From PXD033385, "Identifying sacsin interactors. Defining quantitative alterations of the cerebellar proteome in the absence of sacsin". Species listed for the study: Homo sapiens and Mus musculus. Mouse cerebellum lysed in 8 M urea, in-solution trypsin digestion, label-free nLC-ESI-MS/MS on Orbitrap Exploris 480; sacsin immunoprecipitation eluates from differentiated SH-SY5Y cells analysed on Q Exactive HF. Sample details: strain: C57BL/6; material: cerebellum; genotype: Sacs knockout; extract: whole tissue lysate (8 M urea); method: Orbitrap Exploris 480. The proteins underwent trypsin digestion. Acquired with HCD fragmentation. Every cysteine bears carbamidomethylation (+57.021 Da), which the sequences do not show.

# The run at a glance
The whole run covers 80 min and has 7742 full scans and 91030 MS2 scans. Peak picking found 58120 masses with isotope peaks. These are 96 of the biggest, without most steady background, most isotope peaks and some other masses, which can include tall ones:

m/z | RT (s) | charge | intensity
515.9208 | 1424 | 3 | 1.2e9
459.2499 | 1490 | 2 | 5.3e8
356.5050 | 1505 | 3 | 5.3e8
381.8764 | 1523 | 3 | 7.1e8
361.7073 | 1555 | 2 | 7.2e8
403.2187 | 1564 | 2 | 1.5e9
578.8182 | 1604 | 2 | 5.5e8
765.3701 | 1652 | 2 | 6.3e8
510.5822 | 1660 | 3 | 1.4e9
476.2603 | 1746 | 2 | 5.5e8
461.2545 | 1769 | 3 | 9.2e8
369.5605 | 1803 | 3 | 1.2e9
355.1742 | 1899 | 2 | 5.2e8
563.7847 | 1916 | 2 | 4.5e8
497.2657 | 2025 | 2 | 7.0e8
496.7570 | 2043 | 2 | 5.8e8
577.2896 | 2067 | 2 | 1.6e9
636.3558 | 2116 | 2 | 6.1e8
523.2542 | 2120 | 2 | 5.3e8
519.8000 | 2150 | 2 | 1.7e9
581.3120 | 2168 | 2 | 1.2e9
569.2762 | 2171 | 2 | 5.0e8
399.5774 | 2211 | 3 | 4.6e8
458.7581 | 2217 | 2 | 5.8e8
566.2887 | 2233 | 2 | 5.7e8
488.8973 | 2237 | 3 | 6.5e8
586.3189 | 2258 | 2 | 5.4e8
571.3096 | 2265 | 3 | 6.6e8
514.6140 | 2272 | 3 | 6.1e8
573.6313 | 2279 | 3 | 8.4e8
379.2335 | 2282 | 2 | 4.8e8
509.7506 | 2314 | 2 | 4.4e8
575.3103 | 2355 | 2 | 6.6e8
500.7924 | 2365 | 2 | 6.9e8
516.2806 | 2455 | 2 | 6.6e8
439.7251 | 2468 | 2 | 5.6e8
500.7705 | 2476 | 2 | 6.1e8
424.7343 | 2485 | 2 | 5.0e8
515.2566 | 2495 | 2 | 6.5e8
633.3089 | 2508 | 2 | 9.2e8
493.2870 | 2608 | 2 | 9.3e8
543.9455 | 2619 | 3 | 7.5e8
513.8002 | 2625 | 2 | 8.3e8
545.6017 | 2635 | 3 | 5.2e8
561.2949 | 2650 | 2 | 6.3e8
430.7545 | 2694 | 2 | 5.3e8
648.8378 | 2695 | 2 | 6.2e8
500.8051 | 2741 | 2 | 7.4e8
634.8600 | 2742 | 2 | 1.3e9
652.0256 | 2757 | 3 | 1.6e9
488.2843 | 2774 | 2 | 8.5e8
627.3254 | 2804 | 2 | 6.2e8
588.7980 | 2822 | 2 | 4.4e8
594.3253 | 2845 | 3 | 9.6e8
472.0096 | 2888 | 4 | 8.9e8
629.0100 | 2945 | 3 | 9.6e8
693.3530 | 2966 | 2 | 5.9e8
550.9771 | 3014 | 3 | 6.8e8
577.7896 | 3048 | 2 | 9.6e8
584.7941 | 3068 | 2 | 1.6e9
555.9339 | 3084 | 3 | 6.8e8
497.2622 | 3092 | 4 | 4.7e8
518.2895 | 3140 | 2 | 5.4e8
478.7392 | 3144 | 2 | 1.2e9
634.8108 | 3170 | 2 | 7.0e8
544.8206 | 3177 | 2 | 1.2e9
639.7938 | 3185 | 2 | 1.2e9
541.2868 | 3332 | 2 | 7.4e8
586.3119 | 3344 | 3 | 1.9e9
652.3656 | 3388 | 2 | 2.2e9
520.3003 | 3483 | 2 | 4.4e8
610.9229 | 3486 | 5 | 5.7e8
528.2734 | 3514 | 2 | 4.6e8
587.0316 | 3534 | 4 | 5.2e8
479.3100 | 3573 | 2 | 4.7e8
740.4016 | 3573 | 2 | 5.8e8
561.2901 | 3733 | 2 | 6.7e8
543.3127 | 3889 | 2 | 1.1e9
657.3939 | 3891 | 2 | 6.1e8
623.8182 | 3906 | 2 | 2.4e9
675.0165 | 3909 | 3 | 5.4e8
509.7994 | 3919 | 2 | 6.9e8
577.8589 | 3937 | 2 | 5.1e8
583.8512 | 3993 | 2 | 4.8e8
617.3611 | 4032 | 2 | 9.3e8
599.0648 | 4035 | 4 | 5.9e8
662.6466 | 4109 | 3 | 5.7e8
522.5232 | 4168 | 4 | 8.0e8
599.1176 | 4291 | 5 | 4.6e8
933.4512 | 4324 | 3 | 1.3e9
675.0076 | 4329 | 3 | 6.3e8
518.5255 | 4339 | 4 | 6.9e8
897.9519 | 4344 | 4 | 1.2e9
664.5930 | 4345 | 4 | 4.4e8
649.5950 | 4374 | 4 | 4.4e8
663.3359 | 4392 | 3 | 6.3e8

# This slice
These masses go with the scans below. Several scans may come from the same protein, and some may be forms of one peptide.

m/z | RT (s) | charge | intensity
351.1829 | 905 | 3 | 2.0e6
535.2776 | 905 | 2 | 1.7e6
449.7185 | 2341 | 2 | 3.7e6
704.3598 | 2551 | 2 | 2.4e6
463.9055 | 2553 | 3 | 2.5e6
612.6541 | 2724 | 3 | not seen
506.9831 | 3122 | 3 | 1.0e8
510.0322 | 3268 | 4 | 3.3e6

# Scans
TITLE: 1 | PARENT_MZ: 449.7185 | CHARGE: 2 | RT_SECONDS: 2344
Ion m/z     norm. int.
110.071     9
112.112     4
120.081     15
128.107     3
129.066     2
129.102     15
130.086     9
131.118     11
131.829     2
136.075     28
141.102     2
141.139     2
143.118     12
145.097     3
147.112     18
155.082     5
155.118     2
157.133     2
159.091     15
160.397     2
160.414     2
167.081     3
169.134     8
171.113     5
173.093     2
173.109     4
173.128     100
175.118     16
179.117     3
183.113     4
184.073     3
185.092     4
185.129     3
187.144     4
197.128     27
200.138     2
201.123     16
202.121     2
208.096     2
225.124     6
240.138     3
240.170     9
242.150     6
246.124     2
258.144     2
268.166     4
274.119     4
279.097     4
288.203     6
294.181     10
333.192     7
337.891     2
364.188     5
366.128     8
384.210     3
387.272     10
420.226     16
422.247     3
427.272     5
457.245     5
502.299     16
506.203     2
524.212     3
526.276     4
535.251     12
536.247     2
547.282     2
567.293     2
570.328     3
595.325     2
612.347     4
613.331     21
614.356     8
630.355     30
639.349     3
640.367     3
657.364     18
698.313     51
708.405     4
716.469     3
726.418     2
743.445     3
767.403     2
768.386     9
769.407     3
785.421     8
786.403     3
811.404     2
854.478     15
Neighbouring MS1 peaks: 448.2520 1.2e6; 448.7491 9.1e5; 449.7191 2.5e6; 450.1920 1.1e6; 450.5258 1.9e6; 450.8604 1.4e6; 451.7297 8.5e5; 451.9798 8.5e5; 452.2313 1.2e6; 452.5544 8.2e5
First choice: SLYDSWK (confidence 0.99)
Annotated peaks: [(147.112, "y1+"), (333.192, "y2+"), (420.226, "y3+"), (535.251, "y4+"), (698.313, "y5+"), (811.404, "y6+"), (201.123, "b2+"), (364.188, "b3+"), (129.102, "y1-H2O+"), (130.086, "y1-NH3+"), (183.113, "b2-H2O+"), (173.128, "a2+"), (366.128, "int YDS"), (136.075, "imm Y"), (159.091, "imm W")]

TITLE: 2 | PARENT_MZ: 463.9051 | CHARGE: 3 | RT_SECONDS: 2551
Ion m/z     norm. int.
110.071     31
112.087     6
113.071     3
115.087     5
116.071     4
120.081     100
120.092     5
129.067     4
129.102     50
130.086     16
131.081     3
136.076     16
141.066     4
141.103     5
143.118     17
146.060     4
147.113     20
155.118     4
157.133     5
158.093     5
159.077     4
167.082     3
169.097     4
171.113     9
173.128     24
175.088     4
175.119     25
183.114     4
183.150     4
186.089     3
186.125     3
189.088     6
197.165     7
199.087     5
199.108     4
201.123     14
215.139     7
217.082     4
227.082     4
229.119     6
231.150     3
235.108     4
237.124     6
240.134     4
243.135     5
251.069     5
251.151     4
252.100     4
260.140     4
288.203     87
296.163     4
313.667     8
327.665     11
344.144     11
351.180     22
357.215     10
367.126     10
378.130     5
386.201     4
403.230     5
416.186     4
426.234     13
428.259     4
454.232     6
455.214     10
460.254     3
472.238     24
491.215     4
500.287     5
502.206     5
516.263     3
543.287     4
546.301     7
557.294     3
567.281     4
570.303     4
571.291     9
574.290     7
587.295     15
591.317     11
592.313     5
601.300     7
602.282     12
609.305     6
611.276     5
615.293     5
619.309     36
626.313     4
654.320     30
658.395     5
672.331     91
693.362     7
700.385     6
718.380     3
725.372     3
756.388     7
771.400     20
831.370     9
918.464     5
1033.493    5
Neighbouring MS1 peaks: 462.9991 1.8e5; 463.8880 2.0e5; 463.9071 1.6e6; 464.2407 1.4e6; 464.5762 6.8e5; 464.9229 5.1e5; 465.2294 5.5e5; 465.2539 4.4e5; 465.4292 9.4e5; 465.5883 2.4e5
First choice: KLDDFVET[Dehydrated]GDIR (confidence 0.65) / KLDDFVE[Dehydrated]TGDIR (confidence 0.20)
Annotated peaks for the leading candidate: [(175.119, "y1+"), (288.203, "y2+"), (403.230, "y3+"), (460.254, "y4+"), (543.287, "y5+"), (672.331, "y6+"), (771.400, "y7+"), (386.201, "y7++"), (918.464, "y8+"), (1033.493, "y9+"), (357.215, "b3+"), (472.238, "b4+"), (619.309, "b5+"), (718.380, "b6+"), (158.093, "y1-NH3+"), (654.320, "y6-H2O+"), (327.665, "y6-H2O++"), (454.232, "b4-H2O+"), (455.214, "b4-NH3+"), (601.300, "b5-H2O+"), (602.282, "b5-NH3+"), (351.180, "b6-NH3++"), (591.317, "a5+"), (113.071, "int T[Dehydrated]G-CO"), (141.066, "int T[Dehydrated]G"), (201.123, "int LD-CO"), (229.119, "int LD"), (344.144, "int LDD"), (378.130, "int DDF"), (491.215, "int LDDF"), (112.087, "imm R-NH3"), (120.081, "imm F")]

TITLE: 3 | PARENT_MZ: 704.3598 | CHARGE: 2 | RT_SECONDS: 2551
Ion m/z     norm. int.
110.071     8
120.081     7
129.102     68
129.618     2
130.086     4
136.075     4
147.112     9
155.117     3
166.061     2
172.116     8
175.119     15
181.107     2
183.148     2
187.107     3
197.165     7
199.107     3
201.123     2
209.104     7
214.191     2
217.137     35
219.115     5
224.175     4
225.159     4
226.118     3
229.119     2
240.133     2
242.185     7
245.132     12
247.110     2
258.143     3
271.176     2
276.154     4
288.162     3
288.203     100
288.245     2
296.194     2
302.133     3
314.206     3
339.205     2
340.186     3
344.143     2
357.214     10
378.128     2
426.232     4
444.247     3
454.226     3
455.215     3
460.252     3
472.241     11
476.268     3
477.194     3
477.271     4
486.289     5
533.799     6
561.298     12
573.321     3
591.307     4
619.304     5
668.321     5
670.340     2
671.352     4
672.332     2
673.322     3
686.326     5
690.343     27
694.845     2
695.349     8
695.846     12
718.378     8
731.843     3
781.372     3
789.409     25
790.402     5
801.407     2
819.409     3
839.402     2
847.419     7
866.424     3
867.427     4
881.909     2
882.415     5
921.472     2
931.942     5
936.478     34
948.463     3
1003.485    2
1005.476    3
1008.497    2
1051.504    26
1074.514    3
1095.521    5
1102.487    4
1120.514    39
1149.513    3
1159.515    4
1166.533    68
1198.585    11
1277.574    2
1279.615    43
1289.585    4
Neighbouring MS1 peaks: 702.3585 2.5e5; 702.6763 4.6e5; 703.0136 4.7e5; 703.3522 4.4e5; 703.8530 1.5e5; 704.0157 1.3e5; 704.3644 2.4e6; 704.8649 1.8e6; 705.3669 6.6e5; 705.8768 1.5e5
First choice: KLDDFVETGDIR (confidence 0.99)
Annotated peaks: [(175.119, "y1+"), (288.203, "y2+"), (460.252, "y4+"), (561.298, "y5+"), (690.343, "y6+"), (789.409, "y7+"), (936.478, "y8+"), (1051.504, "y9+"), (1166.533, "y10+"), (1279.615, "y11+"), (242.185, "b2+"), (357.214, "b3+"), (472.241, "b4+"), (619.304, "b5+"), (718.378, "b6+"), (847.419, "b7+"), (948.463, "b8+"), (1120.514, "b10+"), (271.176, "y2-NH3+"), (672.332, "y6-H2O+"), (673.322, "y6-NH3+"), (1149.513, "y10-NH3+"), (224.175, "b2-H2O+"), (225.159, "b2-NH3+"), (339.205, "b3-H2O+"), (340.186, "b3-NH3+"), (454.226, "b4-H2O+"), (455.215, "b4-NH3+"), (214.191, "a2+"), (444.247, "a4+"), (695.349, "prec-H2O++"), (695.846, "prec-NH3++"), (201.123, "int LD-CO"), (229.119, "int LD"), (344.143, "int LDD"), (378.128, "int DDF"), (477.194, "int DDFV"), (120.081, "imm F")]

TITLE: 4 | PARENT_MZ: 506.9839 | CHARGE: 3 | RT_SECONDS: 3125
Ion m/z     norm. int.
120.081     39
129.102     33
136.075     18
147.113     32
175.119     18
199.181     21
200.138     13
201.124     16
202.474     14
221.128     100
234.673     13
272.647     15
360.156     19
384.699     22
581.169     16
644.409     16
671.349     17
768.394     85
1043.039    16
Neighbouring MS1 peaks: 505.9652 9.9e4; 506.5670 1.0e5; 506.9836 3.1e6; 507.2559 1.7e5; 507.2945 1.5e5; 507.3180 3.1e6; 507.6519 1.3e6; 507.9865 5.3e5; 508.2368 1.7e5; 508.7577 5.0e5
First choice: not identified

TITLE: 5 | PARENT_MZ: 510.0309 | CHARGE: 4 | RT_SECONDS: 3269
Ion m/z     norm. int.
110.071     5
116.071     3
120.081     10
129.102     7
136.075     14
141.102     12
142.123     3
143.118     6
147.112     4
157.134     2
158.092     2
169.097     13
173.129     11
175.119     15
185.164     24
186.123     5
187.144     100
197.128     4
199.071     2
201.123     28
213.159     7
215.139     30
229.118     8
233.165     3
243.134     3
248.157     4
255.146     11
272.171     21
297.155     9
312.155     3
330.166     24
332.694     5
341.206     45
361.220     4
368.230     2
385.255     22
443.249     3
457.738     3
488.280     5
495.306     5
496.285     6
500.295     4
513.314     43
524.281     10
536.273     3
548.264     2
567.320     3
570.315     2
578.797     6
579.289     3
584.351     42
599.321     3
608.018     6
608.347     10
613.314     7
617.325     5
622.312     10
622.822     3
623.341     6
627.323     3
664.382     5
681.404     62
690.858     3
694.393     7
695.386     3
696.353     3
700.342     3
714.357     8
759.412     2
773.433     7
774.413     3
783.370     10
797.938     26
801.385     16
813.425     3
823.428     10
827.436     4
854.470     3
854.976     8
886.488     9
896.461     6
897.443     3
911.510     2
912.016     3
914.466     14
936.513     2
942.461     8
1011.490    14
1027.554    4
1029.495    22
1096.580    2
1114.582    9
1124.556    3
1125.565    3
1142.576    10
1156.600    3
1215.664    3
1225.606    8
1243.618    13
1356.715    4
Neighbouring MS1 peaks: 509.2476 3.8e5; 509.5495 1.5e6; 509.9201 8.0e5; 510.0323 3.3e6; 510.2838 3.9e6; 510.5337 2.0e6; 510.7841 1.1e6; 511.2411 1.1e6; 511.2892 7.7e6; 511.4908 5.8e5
First choice: TLDISNNRLESLPAQLPR (confidence 0.99)
Annotated peaks: [(175.119, "y1+"), (272.171, "y2+"), (385.255, "y3+"), (513.314, "y4+"), (584.351, "y5+"), (681.404, "y6+"), (341.206, "y6++"), (797.938, "y14++"), (854.470, "y15++"), (215.139, "b2+"), (330.166, "b3+"), (443.249, "b4+"), (914.466, "b8+"), (457.738, "b8++"), (1027.554, "b9+"), (1156.600, "b10+"), (578.797, "b10++"), (1243.618, "b11+"), (622.312, "b11++"), (1356.715, "b12+"), (158.092, "y1-NH3+"), (255.146, "y2-NH3+"), (368.230, "y3-NH3+"), (495.306, "y4-H2O+"), (496.285, "y4-NH3+"), (567.320, "y5-NH3+"), (664.382, "y6-NH3+"), (332.694, "y6-NH3++"), (197.128, "b2-H2O+"), (312.155, "b3-H2O+"), (896.461, "b8-H2O+"), (897.443, "b8-NH3+"), (1225.606, "b11-H2O+"), (613.314, "b11-H2O++"), (187.144, "a2+"), (141.102, "int PA-CO"), (169.097, "int PA"), (173.129, "int IS-CO"), (201.123, "int IS"), (229.118, "int LD"), (243.134, "int LE"), (297.155, "int PAQ")]

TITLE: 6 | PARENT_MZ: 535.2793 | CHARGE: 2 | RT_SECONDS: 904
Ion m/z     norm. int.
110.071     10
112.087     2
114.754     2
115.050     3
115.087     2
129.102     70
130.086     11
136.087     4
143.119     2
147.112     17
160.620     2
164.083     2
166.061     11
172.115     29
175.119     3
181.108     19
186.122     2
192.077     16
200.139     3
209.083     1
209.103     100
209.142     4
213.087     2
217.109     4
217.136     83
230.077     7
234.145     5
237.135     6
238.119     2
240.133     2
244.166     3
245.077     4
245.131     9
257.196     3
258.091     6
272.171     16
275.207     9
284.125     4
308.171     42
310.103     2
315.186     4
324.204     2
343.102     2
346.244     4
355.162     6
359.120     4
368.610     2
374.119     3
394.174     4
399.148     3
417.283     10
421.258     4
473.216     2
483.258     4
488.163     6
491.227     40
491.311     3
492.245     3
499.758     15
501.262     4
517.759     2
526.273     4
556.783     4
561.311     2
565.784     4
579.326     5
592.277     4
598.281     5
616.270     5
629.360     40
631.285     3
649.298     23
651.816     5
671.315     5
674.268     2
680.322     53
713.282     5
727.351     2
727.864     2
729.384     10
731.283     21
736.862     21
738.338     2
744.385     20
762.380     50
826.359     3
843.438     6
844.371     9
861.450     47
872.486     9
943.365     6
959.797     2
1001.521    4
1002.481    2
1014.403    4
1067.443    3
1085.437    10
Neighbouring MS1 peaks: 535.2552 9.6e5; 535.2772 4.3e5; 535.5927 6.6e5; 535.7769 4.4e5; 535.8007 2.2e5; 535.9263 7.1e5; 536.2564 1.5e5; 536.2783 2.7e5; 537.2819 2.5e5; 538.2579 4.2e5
First choice: AHVIGTPCSK (confidence 0.90)
Annotated peaks: [(147.112, "y1+"), (234.145, "y2+"), (394.174, "y3+"), (491.227, "y4+"), (592.277, "y5+"), (649.298, "y6+"), (762.380, "y7+"), (861.450, "y8+"), (499.758, "y9++"), (209.103, "b2+"), (308.171, "b3+"), (421.258, "b4+"), (579.326, "b6+"), (129.102, "y1-H2O+"), (130.086, "y1-NH3+"), (473.216, "y4-H2O+"), (631.285, "y6-H2O+"), (843.438, "y8-H2O+"), (561.311, "b6-H2O+"), (181.108, "a2+"), (526.273, "prec-H2O++"), (209.142, "int HV-CO"), (237.135, "int HV"), (258.091, "int PC"), (110.071, "imm H")]

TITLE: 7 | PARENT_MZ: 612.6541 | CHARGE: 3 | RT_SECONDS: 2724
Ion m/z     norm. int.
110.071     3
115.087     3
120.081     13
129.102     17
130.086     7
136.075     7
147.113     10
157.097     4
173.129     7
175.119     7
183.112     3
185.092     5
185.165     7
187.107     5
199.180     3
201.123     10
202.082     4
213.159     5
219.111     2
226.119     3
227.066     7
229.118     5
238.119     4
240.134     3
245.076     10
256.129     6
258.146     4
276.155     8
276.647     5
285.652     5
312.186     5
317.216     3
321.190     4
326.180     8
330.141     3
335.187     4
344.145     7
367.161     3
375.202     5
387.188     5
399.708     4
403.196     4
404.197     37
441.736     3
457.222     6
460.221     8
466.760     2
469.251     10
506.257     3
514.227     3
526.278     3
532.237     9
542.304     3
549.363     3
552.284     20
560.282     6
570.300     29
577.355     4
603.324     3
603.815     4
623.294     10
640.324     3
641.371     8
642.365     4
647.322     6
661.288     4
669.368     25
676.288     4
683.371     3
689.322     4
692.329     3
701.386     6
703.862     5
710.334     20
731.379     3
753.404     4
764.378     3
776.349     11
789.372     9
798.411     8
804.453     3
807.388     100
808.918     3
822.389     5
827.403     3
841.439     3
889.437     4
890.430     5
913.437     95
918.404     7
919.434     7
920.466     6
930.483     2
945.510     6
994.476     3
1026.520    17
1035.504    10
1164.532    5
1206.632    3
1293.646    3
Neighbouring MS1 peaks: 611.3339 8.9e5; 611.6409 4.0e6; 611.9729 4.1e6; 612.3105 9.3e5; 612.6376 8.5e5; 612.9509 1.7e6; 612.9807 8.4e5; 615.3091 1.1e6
First choice: SNQVLSGNEEDFVRLK as its M+1 isotope (confidence 0.30) / none of these (confidence 0.70)
Annotated peaks: [(147.113, "y1+"), (1206.632, "y10+"), (603.815, "y10++"), (1293.646, "y11+"), (647.322, "y11++"), (703.862, "y12++"), (753.404, "y13++"), (202.082, "b2+"), (330.141, "b3+"), (542.304, "b5+"), (129.102, "y1-H2O+"), (130.086, "y1-NH3+"), (808.918, "y14-NH3++"), (120.081, "imm F")]

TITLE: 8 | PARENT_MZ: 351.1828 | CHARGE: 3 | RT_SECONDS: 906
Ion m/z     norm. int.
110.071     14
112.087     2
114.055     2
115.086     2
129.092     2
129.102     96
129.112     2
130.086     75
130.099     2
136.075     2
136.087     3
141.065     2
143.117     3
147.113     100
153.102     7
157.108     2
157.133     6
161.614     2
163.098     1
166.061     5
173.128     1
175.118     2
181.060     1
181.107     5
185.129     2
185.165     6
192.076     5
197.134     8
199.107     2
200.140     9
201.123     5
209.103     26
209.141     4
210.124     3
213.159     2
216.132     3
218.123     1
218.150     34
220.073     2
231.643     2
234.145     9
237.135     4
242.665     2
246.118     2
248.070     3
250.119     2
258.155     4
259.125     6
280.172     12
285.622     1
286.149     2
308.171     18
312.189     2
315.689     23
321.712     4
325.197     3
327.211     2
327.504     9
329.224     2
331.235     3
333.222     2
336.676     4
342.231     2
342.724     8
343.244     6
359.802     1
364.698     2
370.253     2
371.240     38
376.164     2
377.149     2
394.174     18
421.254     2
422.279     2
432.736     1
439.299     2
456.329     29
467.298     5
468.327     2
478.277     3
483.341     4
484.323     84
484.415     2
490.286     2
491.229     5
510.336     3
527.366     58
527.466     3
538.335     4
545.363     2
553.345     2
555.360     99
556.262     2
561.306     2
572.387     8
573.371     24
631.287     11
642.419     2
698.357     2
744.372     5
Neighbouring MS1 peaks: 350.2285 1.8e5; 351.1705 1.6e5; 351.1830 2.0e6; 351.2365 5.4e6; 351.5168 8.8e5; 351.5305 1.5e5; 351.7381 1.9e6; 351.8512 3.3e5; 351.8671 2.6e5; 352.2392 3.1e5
Against scan 6, the neutral mass is about 18.02 Da lighter. Recurring here: scan 6's b2+, b3+, b4+, y1+, y2+, y3+ and y4+. Shifted by that mass: that scan's y6+ to 631.287, y7+ to 744.372.
First choice: AHVIGT[Dehydrated]PCSK (confidence 0.90)
Annotated peaks: [(147.113, "y1+"), (234.145, "y2+"), (394.174, "y3+"), (491.229, "y4+"), (246.118, "y4++"), (631.287, "y6+"), (744.372, "y7+"), (327.504, "y9+++"), (209.103, "b2+"), (308.171, "b3+"), (421.254, "b4+"), (478.277, "b5+"), (129.102, "y1-H2O+"), (130.086, "y1-NH3+"), (216.132, "y2-H2O+"), (376.164, "y3-H2O+"), (377.149, "y3-NH3+"), (181.107, "a2+"), (110.071, "imm H")]

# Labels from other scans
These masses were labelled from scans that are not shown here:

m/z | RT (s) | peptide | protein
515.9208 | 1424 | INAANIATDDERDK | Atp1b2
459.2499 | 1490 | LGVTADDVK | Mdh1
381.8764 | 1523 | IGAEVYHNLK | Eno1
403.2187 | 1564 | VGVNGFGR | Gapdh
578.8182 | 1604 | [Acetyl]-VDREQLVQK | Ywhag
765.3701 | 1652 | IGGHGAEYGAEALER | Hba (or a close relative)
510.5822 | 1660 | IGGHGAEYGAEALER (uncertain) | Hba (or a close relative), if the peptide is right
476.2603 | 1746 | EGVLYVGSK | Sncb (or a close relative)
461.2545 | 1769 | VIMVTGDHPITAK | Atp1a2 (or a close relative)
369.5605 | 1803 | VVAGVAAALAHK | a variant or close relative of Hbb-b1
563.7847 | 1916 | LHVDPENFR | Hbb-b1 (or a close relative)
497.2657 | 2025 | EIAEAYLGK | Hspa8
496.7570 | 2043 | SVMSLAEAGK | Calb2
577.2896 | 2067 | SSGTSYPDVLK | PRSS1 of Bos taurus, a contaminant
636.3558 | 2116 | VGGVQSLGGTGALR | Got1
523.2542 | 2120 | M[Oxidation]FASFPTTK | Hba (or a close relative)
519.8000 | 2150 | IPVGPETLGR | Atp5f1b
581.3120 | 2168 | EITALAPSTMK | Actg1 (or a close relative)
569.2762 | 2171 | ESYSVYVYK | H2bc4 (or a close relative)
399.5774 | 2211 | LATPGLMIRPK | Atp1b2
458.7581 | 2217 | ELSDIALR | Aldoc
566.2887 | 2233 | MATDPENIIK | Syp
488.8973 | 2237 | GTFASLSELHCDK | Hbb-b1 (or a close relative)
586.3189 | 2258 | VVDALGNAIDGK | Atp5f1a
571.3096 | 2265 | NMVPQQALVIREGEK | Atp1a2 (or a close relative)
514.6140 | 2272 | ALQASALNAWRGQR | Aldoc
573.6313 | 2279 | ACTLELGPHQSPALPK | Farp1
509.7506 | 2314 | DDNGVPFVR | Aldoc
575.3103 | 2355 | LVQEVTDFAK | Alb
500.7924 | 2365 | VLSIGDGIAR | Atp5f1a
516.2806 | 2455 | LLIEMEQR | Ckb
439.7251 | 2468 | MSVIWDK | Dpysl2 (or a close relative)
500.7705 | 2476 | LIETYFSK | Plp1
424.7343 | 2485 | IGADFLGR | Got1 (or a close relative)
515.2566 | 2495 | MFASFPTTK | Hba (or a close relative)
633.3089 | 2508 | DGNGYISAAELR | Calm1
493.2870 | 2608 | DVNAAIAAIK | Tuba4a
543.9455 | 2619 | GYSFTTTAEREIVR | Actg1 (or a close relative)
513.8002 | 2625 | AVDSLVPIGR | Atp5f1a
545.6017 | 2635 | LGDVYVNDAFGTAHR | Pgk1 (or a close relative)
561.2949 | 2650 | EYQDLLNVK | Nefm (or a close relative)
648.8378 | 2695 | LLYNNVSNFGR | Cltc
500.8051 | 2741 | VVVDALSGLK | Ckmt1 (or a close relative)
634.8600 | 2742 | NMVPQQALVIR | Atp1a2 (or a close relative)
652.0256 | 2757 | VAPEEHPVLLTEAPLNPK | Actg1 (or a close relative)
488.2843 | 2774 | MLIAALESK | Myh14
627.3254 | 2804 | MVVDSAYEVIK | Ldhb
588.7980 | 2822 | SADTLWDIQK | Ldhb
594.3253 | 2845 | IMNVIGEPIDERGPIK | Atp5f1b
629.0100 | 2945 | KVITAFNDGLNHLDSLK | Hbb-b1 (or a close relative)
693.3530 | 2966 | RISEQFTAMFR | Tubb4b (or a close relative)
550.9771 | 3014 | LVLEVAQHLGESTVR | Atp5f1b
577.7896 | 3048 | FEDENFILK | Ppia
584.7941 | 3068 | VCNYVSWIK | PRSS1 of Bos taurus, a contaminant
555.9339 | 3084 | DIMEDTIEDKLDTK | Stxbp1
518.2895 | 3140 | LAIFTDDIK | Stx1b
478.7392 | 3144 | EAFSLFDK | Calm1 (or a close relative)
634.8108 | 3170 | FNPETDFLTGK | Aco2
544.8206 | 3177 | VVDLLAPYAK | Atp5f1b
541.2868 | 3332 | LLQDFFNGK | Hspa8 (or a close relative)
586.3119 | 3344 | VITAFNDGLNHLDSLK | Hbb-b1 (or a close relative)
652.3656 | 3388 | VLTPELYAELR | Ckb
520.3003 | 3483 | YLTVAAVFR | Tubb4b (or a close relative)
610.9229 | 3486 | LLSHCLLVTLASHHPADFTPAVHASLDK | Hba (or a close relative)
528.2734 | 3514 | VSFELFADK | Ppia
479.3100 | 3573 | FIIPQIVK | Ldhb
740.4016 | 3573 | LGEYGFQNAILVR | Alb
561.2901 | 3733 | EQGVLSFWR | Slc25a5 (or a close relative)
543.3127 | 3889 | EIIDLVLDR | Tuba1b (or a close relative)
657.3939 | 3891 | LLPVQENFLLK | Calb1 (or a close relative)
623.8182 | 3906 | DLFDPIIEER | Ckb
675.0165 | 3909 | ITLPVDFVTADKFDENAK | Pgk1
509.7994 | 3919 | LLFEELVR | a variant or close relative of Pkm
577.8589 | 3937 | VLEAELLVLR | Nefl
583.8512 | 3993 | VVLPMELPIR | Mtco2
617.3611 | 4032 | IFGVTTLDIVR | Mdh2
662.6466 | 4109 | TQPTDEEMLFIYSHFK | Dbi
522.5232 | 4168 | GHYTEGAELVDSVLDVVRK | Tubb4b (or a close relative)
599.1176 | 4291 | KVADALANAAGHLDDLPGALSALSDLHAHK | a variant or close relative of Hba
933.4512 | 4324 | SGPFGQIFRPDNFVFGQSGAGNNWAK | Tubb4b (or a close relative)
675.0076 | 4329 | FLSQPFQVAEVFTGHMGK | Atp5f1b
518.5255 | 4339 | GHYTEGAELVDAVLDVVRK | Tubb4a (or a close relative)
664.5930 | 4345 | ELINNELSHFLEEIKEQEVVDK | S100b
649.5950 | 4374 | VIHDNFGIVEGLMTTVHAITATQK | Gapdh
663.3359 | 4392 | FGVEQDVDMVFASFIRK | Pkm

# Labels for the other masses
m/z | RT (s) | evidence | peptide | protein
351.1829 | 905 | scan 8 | AHVIGT[Dehydrated]PCSK | Omg
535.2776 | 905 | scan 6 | AHVIGTPCSK | Omg
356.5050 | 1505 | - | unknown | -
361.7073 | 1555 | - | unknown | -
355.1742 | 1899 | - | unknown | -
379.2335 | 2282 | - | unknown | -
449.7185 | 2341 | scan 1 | SLYDSWK | Folh1
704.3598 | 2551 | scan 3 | KLDDFVETGDIR | Scarb2
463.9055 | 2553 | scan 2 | KLDDFVET[Dehydrated]GDIR (site uncertain) | Scarb2
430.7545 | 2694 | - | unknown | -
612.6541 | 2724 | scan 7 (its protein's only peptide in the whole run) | SNQVLSGNEEDFVRLK as its M+1 isotope (only a guess) | Il6st, if the peptide is right (rests on one peptide)
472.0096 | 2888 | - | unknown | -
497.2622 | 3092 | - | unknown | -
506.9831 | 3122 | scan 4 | unknown | -
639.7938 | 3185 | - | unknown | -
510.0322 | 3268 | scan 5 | TLDISNNRLESLPAQLPR | Omg
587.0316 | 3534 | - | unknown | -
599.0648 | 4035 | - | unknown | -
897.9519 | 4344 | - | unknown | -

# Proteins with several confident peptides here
- Scans 5, 6 and 8: 2 peptides of Oligodendrocyte-myelin glycoprotein (Omg, Q63912). These scans cover residues 82-99 and 247-256 of its 440 residues.